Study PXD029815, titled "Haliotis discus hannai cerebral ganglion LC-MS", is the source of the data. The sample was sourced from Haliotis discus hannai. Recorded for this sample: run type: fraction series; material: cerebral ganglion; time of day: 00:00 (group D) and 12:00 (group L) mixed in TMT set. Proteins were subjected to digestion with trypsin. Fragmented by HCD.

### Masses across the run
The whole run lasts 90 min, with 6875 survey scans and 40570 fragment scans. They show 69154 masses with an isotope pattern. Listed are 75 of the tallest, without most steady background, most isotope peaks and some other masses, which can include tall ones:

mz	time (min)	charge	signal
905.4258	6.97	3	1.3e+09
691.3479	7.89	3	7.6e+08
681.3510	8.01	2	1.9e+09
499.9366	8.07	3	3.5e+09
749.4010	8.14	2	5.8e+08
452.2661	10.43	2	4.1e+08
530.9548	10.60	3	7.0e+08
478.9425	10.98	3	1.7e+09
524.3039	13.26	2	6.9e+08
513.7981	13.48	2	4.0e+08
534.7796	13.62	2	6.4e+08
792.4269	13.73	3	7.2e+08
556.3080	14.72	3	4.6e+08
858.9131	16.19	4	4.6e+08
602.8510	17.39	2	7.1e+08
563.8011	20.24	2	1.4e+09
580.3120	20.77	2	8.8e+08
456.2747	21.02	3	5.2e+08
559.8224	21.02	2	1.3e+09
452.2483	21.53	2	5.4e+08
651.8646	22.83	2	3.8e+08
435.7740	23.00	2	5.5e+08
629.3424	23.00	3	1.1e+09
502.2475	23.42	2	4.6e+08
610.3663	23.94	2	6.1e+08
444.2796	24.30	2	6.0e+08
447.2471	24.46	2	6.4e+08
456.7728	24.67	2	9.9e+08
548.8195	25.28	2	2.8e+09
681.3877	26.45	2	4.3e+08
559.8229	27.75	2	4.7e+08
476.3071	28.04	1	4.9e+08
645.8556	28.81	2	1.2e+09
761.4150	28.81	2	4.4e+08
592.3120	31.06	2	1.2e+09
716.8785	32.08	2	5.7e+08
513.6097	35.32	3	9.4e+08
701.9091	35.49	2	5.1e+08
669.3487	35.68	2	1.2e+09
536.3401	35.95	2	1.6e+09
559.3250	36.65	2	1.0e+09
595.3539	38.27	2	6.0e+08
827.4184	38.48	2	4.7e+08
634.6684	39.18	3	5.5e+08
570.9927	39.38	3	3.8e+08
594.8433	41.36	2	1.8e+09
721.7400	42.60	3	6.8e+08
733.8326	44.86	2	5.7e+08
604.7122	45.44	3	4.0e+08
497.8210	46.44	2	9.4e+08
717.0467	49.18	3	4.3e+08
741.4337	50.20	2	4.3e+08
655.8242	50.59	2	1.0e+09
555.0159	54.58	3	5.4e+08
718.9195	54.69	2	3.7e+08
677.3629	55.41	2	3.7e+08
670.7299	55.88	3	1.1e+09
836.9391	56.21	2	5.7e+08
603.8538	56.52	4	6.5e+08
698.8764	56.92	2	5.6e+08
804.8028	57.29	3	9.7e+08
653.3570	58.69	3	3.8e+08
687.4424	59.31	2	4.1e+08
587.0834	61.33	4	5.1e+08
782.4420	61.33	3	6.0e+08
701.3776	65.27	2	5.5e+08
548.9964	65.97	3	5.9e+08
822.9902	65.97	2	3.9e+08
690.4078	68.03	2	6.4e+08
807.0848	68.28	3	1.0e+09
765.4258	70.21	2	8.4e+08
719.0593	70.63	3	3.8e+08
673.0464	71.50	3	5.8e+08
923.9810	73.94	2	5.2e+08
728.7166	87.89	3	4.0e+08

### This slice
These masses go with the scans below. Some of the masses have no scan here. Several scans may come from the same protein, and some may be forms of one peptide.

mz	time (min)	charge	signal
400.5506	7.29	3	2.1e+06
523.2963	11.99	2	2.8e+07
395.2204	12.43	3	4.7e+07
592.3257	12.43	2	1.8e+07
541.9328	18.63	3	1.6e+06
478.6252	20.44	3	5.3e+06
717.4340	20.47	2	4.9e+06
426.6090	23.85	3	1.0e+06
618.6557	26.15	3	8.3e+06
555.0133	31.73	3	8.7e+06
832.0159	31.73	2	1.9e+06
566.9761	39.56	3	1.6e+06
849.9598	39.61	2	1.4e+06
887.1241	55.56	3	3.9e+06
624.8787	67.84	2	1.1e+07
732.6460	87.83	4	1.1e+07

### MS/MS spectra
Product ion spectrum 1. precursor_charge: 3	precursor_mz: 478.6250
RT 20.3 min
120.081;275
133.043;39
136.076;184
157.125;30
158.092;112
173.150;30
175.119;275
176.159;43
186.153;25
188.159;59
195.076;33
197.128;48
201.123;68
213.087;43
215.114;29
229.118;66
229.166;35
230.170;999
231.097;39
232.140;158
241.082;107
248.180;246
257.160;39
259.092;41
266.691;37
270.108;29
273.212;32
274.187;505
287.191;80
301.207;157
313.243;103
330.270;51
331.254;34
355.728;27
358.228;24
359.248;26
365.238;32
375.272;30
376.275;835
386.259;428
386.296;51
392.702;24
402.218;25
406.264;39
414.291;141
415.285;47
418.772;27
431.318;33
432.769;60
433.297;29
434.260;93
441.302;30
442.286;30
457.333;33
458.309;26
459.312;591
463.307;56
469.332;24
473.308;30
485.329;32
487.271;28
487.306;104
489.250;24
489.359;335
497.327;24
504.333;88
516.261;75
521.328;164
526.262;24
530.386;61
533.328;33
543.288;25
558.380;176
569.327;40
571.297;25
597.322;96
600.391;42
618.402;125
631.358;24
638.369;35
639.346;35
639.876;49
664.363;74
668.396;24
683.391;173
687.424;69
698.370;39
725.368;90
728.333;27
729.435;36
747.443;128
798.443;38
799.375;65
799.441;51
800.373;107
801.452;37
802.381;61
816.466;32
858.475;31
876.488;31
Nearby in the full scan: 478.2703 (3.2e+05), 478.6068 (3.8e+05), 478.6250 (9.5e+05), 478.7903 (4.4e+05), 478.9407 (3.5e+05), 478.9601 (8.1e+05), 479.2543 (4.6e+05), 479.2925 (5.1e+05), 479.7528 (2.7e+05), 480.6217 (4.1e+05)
Putative peptide: TK[TMT6plex]VEEELK[TMT6plex]
Est. probability: 0.99
Not ruled out: -
From: 14-3-3zeta (A0A977THL2, Haliotis discus)
Ions assigned:
230.17: whole tag
359.25: y1-NH3
376.28: y1
431.32: a2
441.30: b2-H2O
442.29: b2-NH3
459.31: b2
489.36: y2
530.39: a3
558.38: b3
600.39: y3-H2O
618.40: y3
687.42: b4
729.44: y4-H2O
747.44: y4
799.44: b5-NH3
816.47: b5
858.48: y5-H2O
876.49: y5

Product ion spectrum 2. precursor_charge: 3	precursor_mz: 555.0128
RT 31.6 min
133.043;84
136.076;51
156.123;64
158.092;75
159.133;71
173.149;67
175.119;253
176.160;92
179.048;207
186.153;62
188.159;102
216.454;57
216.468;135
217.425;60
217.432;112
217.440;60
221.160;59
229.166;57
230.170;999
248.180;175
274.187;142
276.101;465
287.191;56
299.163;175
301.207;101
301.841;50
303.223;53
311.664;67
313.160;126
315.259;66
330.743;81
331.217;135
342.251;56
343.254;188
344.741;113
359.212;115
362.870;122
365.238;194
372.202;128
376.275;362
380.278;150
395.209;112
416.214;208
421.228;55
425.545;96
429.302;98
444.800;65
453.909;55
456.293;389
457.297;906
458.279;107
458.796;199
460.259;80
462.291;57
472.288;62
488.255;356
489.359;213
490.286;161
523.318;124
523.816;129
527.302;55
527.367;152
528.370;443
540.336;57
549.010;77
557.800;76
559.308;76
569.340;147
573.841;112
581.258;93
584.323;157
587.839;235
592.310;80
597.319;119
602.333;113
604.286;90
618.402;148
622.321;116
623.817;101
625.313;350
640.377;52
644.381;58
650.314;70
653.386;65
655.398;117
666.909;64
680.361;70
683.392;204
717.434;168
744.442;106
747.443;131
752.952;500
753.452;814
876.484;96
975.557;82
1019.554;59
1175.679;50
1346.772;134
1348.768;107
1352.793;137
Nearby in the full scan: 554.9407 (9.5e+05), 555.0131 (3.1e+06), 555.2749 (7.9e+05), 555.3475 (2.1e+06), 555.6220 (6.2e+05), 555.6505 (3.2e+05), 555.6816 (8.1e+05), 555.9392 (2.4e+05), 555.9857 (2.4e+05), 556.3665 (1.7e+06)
Against scan 1, the neutral mass is about 229.16 Da heavier. Shared peaks include scan 1's y1, y2, y3, y4 and y5.
Putative peptide: [TMT6plex]-TK[TMT6plex]VEEELK[TMT6plex]
Est. probability: 0.90
Not ruled out: -
From: 14-3-3zeta (A0A977THL2, Haliotis discus)
Ions assigned:
230.17: whole tag
303.22: a1
331.22: b1
344.74: b2^2+
376.28: y1
458.80: b4^2+
489.36: y2
523.32: b5^2+
523.82: b5^2+ M+1
549.01: parent-H2O^3+
587.84: b6^2+
618.40: y3
644.38: b7^2+
666.91: y7^2+
747.44: y4
876.48: y5
975.56: y6

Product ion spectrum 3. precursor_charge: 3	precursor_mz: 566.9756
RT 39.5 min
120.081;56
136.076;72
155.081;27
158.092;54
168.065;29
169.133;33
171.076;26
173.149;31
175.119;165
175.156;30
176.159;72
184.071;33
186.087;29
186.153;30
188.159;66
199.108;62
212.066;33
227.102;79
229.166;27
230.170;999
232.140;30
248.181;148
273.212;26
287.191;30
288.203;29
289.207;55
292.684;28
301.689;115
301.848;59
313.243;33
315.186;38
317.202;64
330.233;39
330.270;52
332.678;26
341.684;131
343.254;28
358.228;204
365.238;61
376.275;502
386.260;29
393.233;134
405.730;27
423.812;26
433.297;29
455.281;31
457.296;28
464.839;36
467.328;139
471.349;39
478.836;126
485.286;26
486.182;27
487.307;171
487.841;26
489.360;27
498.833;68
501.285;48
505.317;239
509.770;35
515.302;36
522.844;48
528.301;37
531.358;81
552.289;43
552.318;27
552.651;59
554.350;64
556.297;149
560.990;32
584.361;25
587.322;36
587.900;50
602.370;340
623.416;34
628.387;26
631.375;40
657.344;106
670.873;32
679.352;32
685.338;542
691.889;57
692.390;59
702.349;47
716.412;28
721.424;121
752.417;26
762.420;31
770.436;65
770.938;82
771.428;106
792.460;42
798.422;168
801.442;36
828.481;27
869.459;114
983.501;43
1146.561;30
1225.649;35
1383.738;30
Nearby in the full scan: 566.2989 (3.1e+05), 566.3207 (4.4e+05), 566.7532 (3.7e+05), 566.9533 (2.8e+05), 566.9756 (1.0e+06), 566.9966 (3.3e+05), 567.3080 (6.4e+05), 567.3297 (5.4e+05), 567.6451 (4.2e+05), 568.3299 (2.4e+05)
Putative peptide: [TMT6plex]-YYEIANNPEK[TMT6plex]
Est. probability: 0.99
Not ruled out: -
From: 14-3-3zeta (A0A977THL2, Haliotis discus)
Ions assigned:
136.08: imm. Y
230.17: whole tag
292.68: y3-H2O^2+
301.69: y3^2+
365.24: a1
376.28: y1
393.23: b1
487.31: y2-H2O
505.32: y2
528.30: a2
556.30: b2
584.36: y3-H2O
602.37: y3
657.34: a3
685.34: b3
716.41: y4
798.42: b4
869.46: b5
983.50: b6

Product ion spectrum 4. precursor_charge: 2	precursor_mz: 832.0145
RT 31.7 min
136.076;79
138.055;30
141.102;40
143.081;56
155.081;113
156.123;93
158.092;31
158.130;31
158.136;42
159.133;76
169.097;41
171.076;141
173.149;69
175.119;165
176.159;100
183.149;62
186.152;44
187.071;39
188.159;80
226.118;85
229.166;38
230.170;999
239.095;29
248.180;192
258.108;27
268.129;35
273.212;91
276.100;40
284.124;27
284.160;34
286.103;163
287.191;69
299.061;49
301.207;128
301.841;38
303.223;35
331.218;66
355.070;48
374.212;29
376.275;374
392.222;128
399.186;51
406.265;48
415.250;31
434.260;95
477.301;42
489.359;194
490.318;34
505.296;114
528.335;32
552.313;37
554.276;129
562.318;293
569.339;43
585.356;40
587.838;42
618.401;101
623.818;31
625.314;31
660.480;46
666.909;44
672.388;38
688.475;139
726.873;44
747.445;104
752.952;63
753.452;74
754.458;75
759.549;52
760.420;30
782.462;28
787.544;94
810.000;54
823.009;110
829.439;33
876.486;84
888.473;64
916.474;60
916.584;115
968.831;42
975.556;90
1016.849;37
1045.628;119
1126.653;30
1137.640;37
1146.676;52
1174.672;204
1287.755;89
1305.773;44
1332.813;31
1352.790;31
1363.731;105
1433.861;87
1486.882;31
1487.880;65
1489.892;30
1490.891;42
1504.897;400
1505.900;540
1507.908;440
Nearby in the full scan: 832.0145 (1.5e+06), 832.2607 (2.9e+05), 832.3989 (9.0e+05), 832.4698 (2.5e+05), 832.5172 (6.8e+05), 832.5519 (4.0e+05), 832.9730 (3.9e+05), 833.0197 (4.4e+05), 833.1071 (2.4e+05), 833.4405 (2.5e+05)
Same neutral mass as scan 2, at another charge and at about the same time. The peaks in common include scan 2's b6^2+, y1, y2, y3, y4, y5, y6 and y7^2+.
Putative peptide: [TMT6plex]-TK[TMT6plex]VEEELK[TMT6plex]
Est. probability: 0.99
Not ruled out: -
From: 14-3-3zeta (A0A977THL2, Haliotis discus)
Ions assigned:
230.17: whole tag
303.22: a1
331.22: b1
376.28: y1
489.36: y2
587.84: b6^2+
618.40: y3
660.48: a2
666.91: y7^2+
688.48: b2
747.45: y4
759.55: a3
787.54: b3
823.01: parent-H2O^2+
876.49: y5
916.58: b4
975.56: y6
1045.63: b5
1146.68: a6
1174.67: b6
1287.76: b7
1332.81: y7

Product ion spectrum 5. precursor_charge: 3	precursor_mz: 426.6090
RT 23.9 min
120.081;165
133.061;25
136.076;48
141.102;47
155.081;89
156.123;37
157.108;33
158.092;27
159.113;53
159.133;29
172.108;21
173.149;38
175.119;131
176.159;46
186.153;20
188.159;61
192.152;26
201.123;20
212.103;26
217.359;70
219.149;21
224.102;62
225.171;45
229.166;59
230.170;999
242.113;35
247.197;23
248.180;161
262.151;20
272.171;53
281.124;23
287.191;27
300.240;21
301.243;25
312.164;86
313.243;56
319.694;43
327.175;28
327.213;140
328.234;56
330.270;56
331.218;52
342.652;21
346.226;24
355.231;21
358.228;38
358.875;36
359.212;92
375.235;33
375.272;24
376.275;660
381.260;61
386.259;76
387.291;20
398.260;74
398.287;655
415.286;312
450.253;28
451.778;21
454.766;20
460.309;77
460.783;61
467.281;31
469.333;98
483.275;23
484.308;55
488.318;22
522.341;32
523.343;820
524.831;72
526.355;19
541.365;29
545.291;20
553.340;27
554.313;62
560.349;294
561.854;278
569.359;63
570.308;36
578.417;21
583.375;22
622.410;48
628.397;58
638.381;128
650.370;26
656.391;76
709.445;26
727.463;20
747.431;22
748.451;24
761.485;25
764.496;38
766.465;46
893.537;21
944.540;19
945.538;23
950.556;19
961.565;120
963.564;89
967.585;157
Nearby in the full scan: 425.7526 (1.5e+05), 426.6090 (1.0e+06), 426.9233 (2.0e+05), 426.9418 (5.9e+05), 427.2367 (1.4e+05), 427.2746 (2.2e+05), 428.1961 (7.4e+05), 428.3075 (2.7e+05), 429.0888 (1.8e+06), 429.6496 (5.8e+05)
Putative peptide: K[TMT6plex]GPGSVFK[TMT6plex]
Est. probability: 0.65
Not ruled out: [TMT6plex]-KGPGSVFK[TMT6plex] (0.15); anything else (0.20)
Too few site-determining ions to place the modification firmly.
From: Ribosomal protein L8 (RPL8, A0A0H4Q144, Haliotis discus), if the peptide is right
Ions assigned (top candidate):
120.08: imm. F
212.10: internal GPG
224.10: internal PGS-H2O
230.17: whole tag
242.11: internal PGS
319.69: b5-H2O^2+
330.27: a1
376.28: y1
387.29: a2
398.26: b2-NH3
415.29: b2
523.34: y2
541.37: a4
569.36: b4
622.41: y3
628.40: a5
638.38: b5-H2O
656.39: b5
709.45: y4
748.45: y5-H2O
766.47: y5

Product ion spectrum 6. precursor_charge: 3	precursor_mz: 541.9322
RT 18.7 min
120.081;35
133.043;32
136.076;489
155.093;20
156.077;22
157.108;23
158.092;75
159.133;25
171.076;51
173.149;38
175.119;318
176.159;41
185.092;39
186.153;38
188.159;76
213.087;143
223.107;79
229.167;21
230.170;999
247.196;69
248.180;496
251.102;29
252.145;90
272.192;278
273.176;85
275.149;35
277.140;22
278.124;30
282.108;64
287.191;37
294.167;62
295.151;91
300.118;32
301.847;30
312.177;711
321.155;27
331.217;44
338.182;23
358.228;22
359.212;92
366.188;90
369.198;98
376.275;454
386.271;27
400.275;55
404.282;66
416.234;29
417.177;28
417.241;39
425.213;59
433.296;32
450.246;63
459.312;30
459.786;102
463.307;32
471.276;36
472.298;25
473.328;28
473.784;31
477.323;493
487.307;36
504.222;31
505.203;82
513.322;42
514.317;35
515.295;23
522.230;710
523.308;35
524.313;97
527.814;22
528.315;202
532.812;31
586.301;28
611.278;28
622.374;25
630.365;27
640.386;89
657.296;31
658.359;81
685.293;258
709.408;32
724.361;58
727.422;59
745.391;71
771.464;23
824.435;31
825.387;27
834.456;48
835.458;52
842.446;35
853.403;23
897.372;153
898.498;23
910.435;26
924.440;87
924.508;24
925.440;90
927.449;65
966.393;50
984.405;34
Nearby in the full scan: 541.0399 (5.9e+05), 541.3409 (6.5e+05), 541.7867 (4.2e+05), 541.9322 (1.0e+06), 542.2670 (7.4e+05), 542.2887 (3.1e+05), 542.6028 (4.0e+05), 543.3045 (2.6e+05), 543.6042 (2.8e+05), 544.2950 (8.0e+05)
Putative peptide: RYSDYPDSYTK[TMT6plex]
Est. probability: 0.99
Not ruled out: -
From: Cytochrome c oxidase subunit 1 (COI, K9K134, Haliotis discus)
Ions assigned:
136.08: imm. Y
230.17: whole tag
282.11: internal PDS-H2O
300.12: internal PDS
376.28: y1
459.31: y2-H2O
477.32: y2
504.22: b4-H2O
505.20: b4-NH3
522.23: b4
622.37: y3-H2O
640.39: y3
657.30: a5
685.29: b5
709.41: y4-H2O
727.42: y4
824.44: y5-H2O
842.45: y5
897.37: b7
966.39: b8-H2O
984.41: b8

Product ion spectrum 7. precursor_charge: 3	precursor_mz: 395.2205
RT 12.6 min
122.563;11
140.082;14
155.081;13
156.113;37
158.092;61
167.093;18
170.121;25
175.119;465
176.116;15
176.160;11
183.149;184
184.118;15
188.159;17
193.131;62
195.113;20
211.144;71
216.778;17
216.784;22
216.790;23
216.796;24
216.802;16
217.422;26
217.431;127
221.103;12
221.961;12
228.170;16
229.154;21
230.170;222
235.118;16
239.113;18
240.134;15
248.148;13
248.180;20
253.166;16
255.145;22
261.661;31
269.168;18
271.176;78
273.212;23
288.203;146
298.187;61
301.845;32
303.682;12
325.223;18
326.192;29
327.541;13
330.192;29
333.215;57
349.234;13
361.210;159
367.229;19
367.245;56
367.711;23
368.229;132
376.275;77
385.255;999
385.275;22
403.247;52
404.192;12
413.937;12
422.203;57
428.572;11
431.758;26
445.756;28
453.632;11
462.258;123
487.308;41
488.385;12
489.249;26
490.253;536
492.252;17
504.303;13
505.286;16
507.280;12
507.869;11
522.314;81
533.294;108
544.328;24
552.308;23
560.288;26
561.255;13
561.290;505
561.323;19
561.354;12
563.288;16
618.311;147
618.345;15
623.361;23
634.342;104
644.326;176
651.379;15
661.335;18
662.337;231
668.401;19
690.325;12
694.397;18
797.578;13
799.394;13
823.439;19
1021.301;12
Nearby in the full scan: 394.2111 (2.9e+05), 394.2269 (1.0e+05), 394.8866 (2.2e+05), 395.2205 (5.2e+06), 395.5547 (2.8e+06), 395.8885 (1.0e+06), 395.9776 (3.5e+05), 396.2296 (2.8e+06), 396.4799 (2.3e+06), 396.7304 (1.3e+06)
Putative peptide: [TMT6plex]-MEATHPIR
Est. probability: 0.99
Not ruled out: -
From: 14-3-3zeta (A0A977THL2, Haliotis discus)
Ions assigned:
158.09: y1-NH3
175.12: y1
183.15: internal PI-CO
193.13: y3^2+
211.14: internal PI
221.10: internal TH-H2O
230.17: whole tag
235.12: internal HP
239.11: internal TH
261.66: y4^2+
271.18: y2-NH3
288.20: y2
333.22: a1
361.21: b1
367.25: y3-H2O
368.23: y3-NH3
385.26: y3
462.26: a2
490.25: b2
504.30: y4-H2O
505.29: y4-NH3
522.31: y4
533.29: a3
561.29: b3
623.36: y5
634.34: a4
644.33: b4-H2O
662.34: b4
694.40: y6
799.39: b5
823.44: y7

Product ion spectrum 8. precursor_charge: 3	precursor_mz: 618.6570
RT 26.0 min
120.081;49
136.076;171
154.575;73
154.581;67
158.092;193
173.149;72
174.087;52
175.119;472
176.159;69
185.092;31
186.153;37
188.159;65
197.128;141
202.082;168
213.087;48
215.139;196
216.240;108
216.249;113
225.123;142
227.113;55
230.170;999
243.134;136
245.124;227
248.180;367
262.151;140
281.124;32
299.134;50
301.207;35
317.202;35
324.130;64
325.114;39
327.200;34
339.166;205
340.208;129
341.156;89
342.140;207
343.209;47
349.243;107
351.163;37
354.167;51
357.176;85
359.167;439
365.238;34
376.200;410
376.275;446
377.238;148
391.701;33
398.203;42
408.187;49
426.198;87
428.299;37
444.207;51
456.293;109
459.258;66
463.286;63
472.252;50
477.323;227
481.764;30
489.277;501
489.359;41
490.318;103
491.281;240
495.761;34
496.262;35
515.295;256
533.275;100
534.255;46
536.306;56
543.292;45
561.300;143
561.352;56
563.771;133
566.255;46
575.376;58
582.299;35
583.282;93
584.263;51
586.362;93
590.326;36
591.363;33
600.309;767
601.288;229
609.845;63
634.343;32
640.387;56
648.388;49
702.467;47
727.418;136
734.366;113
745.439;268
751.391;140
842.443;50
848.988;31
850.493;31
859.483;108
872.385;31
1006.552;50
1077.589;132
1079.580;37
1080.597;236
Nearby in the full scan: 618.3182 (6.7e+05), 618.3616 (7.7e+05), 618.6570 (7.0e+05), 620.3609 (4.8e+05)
Putative peptide: [TMT6plex]-RYSDYPDSYTK[TMT6plex] isolated at M+1
Est. probability: 0.85
Not ruled out: anything else (0.15)
From: Cytochrome c oxidase subunit 1 (COI, K9K134, Haliotis discus)
Ions assigned:
136.08: imm. Y
230.17: whole tag
376.20: b4^2+
376.28: y1
477.32: y2
563.77: b7^2+
640.39: y3
727.42: y4
734.37: b4-NH3
751.39: b4
842.44: y5

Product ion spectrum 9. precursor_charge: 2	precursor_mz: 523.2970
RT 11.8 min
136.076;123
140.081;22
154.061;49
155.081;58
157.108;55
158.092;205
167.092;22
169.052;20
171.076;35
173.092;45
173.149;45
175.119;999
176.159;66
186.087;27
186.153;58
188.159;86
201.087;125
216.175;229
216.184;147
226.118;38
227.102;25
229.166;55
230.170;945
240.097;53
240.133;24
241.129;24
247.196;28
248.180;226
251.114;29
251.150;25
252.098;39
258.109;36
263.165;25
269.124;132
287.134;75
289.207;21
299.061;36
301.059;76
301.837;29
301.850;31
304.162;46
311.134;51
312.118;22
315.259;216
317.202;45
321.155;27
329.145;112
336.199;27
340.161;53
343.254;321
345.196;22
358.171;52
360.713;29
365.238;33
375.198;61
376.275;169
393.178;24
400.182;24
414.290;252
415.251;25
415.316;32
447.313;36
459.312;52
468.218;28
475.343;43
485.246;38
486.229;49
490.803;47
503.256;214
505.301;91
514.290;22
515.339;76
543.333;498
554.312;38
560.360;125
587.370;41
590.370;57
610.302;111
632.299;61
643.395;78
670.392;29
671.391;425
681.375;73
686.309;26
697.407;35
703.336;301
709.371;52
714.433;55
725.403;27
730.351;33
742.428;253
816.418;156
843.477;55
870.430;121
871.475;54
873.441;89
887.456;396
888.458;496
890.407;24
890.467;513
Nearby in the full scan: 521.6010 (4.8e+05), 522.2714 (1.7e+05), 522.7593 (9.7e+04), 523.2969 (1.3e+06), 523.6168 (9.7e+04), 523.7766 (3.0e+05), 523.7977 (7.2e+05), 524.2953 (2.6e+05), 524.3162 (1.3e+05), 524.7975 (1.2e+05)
Putative peptide: [TMT6plex]-IAEQAER
Est. probability: 0.50
Not ruled out: [TMT6plex]-LAEQAER (0.50)
I/L variants: identical fragment masses.
From: 14-3-3zeta (A0A977THL2, Haliotis discus)
Ions assigned (top candidate):
157.11: y1-H2O
158.09: y1-NH3
175.12: y1
230.17: whole tag
287.13: y2-NH3
304.16: y2
311.13: internal AEQ-H2O
315.26: a1
329.15: internal AEQ
343.25: b1
358.17: y3-NH3
375.20: y3
400.18: internal AEQA
414.29: b2
485.25: y4-H2O
486.23: y4-NH3
503.26: y4
514.29: parent-H2O^2+
515.34: a3
543.33: b3
632.30: y5
643.40: a4
671.39: b4
686.31: y6-NH3
703.34: y6
714.43: a5
725.40: b5-NH3
742.43: b5
843.48: a6
871.48: b6

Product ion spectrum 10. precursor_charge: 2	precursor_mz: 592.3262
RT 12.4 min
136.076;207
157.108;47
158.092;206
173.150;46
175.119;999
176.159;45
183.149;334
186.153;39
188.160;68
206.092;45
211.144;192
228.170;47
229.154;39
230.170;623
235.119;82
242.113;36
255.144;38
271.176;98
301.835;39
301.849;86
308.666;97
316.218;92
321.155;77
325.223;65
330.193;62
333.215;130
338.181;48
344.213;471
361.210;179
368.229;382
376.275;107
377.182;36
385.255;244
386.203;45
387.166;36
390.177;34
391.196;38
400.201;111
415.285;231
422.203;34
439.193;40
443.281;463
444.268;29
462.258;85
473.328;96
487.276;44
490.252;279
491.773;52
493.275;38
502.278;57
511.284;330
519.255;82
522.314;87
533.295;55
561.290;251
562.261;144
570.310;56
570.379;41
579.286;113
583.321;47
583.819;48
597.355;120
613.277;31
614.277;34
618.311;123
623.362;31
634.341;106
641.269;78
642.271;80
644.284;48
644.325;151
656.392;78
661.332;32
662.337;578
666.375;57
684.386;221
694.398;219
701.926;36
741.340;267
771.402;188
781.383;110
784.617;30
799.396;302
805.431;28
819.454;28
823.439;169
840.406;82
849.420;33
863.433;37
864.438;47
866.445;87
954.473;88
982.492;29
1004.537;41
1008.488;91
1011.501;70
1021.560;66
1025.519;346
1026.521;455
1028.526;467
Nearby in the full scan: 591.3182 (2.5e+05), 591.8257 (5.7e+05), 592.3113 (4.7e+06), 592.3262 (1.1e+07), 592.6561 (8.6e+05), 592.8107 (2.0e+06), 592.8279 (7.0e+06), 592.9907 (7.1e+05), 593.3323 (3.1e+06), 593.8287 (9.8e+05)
The same neutral mass as scan 7, in a different charge state and at about the same time. Shared peaks include that scan's b4, b5, y1, y3, y4, y5, y6 and y7.
Putative peptide: [TMT6plex]-MEATHPIR
Est. probability: 0.99
Not ruled out: -
From: 14-3-3zeta (A0A977THL2, Haliotis discus)
Ions assigned:
157.11: y1-H2O
158.09: y1-NH3
175.12: y1
230.17: whole tag
271.18: y2-NH3
333.22: a1
361.21: b1
368.23: y3-NH3
385.26: y3
391.20: b5-H2O^2+
400.20: b5^2+
439.19: internal EATH
462.26: a2
490.25: b2
522.31: y4
533.30: a3
561.29: b3
583.32: parent-H2O^2+
583.82: parent-H2O^2+ M+1
623.36: y5
634.34: a4
644.33: b4-H2O
662.34: b4
694.40: y6
771.40: a5
781.38: b5-H2O
799.40: b5
805.43: y7-H2O
823.44: y7

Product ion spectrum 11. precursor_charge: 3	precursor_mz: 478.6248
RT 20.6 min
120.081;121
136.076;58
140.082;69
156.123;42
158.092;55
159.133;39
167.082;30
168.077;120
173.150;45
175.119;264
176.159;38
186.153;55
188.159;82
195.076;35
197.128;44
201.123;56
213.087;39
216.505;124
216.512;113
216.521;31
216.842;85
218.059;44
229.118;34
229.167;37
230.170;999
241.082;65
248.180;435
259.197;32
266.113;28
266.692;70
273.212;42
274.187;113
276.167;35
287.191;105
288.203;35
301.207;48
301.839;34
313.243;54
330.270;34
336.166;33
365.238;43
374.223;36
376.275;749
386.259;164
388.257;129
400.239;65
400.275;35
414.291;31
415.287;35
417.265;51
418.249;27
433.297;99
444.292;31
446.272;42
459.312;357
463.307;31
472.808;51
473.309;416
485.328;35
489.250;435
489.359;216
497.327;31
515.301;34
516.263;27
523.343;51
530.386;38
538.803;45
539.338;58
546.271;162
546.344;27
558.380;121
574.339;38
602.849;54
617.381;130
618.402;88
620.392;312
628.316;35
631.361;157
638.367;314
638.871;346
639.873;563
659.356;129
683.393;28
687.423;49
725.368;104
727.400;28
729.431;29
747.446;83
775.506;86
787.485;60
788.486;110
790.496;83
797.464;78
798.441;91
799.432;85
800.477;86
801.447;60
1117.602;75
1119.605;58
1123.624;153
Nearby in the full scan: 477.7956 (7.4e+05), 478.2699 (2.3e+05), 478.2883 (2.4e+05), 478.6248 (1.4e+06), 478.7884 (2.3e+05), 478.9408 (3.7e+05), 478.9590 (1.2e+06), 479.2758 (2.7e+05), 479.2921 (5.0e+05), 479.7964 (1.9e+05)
The same precursor as scan 1 and at about the same time. The peaks in common include scan 1's b2, b3, b4, y1, y2, y3 and y4.
Putative peptide: TK[TMT6plex]VEEELK[TMT6plex]
Est. probability: 0.99
Not ruled out: -
From: 14-3-3zeta (A0A977THL2, Haliotis discus)
Ions assigned:
230.17: whole tag
374.22: y4^2+
376.28: y1
459.31: b2
489.36: y2
530.39: a3
558.38: b3
618.40: y3
687.42: b4
729.43: y4-H2O
747.45: y4
799.43: b5-NH3

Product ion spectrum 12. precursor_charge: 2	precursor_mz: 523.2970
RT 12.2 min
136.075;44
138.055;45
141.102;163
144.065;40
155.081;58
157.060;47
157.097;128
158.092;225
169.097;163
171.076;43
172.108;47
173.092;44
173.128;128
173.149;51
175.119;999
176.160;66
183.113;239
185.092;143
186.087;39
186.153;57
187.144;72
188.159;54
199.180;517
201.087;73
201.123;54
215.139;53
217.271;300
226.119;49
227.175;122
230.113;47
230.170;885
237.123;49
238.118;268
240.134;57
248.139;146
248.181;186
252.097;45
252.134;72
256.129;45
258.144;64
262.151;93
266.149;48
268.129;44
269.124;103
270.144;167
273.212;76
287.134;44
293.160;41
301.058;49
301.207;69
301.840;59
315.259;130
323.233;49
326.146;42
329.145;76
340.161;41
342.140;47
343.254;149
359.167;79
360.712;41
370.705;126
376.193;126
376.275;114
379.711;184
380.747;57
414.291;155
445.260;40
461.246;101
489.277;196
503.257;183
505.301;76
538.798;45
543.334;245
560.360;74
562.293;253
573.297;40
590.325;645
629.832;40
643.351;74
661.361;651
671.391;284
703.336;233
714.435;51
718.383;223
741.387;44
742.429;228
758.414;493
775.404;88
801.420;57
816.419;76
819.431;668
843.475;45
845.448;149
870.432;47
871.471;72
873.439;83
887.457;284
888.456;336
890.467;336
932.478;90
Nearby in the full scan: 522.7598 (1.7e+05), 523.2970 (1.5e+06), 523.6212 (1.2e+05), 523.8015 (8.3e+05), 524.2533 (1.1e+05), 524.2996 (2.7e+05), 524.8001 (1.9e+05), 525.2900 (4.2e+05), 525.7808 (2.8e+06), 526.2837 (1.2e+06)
Putative peptide: [TMT6plex]-IAEQAER
Est. probability: 0.45
Not ruled out: [TMT6plex]-LAEQAER (0.45)
I/L variants: identical fragment masses.
From: 14-3-3zeta (A0A977THL2, Haliotis discus)
Ions assigned (top candidate):
158.09: y1-NH3
175.12: y1
230.17: whole tag
252.13: y4^2+
287.13: y2-NH3
315.26: a1
329.15: internal AEQ
343.25: b1
414.29: b2
503.26: y4
543.33: b3
671.39: b4
703.34: y6
714.44: a5
742.43: b5
843.48: a6
871.47: b6

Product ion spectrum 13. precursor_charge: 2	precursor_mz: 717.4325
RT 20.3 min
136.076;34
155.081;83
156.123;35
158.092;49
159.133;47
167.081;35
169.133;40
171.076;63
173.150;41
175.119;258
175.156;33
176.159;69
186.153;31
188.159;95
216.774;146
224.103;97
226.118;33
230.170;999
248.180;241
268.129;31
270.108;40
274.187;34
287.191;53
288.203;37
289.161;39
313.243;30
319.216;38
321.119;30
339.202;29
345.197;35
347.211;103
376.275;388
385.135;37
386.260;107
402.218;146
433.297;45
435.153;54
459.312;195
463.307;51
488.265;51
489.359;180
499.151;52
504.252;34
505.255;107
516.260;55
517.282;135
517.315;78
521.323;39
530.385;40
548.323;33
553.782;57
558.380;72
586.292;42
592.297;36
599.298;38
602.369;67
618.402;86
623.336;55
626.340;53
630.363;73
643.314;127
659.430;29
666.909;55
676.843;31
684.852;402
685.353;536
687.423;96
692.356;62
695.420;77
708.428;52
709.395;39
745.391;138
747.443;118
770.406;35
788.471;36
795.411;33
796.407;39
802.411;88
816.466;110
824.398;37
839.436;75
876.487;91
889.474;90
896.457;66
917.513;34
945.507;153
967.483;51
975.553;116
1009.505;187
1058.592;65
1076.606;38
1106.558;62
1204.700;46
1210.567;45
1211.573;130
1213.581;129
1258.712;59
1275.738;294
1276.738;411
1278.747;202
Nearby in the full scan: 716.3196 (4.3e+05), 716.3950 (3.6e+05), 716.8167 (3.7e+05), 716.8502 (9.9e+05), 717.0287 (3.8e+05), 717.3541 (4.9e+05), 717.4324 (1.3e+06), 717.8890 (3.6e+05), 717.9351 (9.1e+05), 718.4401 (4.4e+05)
Same neutral mass as scan 11, in a different charge state and at about the same time. Shared peaks include scan 11's b2, b3, b4, y1, y2, y3 and y4.
Putative peptide: TK[TMT6plex]VEEELK[TMT6plex]
Est. probability: 0.99
Not ruled out: -
From: 14-3-3zeta (A0A977THL2, Haliotis discus)
Ions assigned:
230.17: whole tag
376.28: y1
459.31: b2
489.36: y2
530.39: a3
558.38: b3
618.40: y3
659.43: a4
666.91: y7^2+
687.42: b4
708.43: parent-H2O^2+
747.44: y4
788.47: a5
816.47: b5
876.49: y5
917.51: a6
945.51: b6
975.55: y6
1058.59: b7

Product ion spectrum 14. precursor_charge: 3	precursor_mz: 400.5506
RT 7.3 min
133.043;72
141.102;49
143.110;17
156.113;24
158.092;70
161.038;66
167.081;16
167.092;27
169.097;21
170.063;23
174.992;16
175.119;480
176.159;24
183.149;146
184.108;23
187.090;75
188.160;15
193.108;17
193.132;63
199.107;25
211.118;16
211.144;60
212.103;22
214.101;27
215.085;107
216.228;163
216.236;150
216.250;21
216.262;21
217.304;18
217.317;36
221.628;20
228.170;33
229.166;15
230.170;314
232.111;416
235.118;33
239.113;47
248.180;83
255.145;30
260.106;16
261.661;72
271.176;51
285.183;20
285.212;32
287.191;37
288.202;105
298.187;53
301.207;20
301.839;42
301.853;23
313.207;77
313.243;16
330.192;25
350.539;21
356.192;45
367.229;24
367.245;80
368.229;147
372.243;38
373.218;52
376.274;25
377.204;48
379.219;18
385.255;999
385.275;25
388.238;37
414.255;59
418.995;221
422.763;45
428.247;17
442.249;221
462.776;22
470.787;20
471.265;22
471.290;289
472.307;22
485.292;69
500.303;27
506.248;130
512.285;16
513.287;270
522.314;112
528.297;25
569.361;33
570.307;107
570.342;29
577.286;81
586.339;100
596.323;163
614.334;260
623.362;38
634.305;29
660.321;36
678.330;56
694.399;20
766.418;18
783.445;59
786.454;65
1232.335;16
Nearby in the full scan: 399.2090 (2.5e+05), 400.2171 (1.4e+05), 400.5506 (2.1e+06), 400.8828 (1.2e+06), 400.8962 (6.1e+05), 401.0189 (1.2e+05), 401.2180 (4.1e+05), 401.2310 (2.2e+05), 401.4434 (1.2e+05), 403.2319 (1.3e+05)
Relative to scan 7, this peptide measures about 15.99 Da heavier. Shared peaks include scan 7's y1, y2, y3, y3^2+, y4, y4^2+, y5 and y6. Moved by the same mass: scan 7's b1 to 377.20, b2 to 506.25, b3 to 577.29, b4 to 678.33.
Putative peptide: [TMT6plex]-M[Oxidation]EATHPIR
Est. probability: 0.99
Not ruled out: -
From: 14-3-3zeta (A0A977THL2, Haliotis discus)
Ions assigned:
158.09: y1-NH3
175.12: y1
193.13: y3^2+
230.17: whole tag
261.66: y4^2+
271.18: y2-NH3
288.20: y2
367.25: y3-H2O
368.23: y3-NH3
377.20: b1
379.22: parent-CH4SO^3+
385.26: y3
442.25: b2-CH4SO
506.25: b2
513.29: b3-CH4SO
522.31: y4
577.29: b3
614.33: b4-CH4SO
623.36: y5
660.32: b4-H2O
678.33: b4
694.40: y6

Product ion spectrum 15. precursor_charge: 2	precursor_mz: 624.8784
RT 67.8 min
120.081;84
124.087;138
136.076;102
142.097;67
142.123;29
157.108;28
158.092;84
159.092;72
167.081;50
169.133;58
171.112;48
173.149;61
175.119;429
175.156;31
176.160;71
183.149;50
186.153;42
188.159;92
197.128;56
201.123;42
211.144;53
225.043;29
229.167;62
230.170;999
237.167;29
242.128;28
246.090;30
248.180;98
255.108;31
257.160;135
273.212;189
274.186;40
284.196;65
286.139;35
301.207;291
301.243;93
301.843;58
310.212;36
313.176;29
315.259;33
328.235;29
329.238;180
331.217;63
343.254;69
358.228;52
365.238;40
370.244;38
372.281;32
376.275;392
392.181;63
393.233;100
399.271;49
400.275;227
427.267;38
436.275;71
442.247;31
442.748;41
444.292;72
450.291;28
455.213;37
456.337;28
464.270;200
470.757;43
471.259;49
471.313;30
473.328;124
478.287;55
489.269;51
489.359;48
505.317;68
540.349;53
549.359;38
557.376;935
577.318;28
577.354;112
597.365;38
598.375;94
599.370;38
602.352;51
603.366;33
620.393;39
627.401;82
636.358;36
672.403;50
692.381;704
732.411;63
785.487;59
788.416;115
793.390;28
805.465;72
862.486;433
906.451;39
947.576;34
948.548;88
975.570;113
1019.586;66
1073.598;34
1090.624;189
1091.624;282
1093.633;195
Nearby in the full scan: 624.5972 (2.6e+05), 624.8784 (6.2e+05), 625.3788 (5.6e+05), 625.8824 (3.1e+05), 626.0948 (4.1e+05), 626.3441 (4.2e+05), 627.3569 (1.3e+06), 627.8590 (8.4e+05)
Putative peptide: [TMT6plex]-AYLDIGLVR
Est. probability: 0.99
Not ruled out: -
From: Ribosomal protein L5 (RPL5, R9QMV8, Haliotis discus)
Ions assigned:
136.08: imm. Y
157.11: y1-H2O
158.09: y1-NH3
171.11: internal IG
175.12: y1
230.17: whole tag
257.16: y2-NH3
273.21: a1
274.19: y2
284.20: internal IGL
286.14: internal DIG
301.21: b1
370.24: y3-NH3
392.18: internal YLD
427.27: y4-NH3
436.28: a2
444.29: y4
464.27: b2
540.35: y5-NH3
549.36: a3
557.38: y5
577.35: b3
672.40: y6
692.38: b4
785.49: y7
805.47: b5
862.49: b6
947.58: a7
948.55: y8
975.57: b7

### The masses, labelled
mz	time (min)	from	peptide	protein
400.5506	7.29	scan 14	[TMT6plex]-M[Oxidation]EATHPIR	14-3-3zeta (A0A977THL2)
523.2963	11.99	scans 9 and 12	[TMT6plex]-IAEQAER (I or L uncertain)	14-3-3zeta (A0A977THL2)
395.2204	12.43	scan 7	[TMT6plex]-MEATHPIR	14-3-3zeta (A0A977THL2)
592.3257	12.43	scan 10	[TMT6plex]-MEATHPIR	14-3-3zeta (A0A977THL2)
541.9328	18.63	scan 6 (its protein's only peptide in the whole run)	RYSDYPDSYTK[TMT6plex]	COI (rests on one peptide)
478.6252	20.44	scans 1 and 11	TK[TMT6plex]VEEELK[TMT6plex]	14-3-3zeta (A0A977THL2)
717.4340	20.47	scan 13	TK[TMT6plex]VEEELK[TMT6plex]	14-3-3zeta (A0A977THL2)
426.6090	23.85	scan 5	K[TMT6plex]GPGSVFK[TMT6plex] (uncertain)	RPL8, if the peptide is right
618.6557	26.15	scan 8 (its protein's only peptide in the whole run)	[TMT6plex]-RYSDYPDSYTK[TMT6plex] isolated at M+1	COI (rests on one peptide)
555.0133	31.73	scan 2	[TMT6plex]-TK[TMT6plex]VEEELK[TMT6plex]	14-3-3zeta (A0A977THL2)
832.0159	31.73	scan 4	[TMT6plex]-TK[TMT6plex]VEEELK[TMT6plex]	14-3-3zeta (A0A977THL2)
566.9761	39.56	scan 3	[TMT6plex]-YYEIANNPEK[TMT6plex]	14-3-3zeta (A0A977THL2)
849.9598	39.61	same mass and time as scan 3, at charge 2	[TMT6plex]-YYEIANNPEK[TMT6plex]	14-3-3zeta (A0A977THL2)
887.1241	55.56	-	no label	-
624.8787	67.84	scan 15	[TMT6plex]-AYLDIGLVR	RPL5
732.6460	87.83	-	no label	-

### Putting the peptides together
- Scans 1, 2, 3, 4, 7, 9, 10, 11, 12, 13 and 14: 4 peptides of 14-3-3zeta (A0A977THL2, Haliotis discus). These scans cover residues 15-21, 97-104, 187-194 and 205-214 of its 273 residues.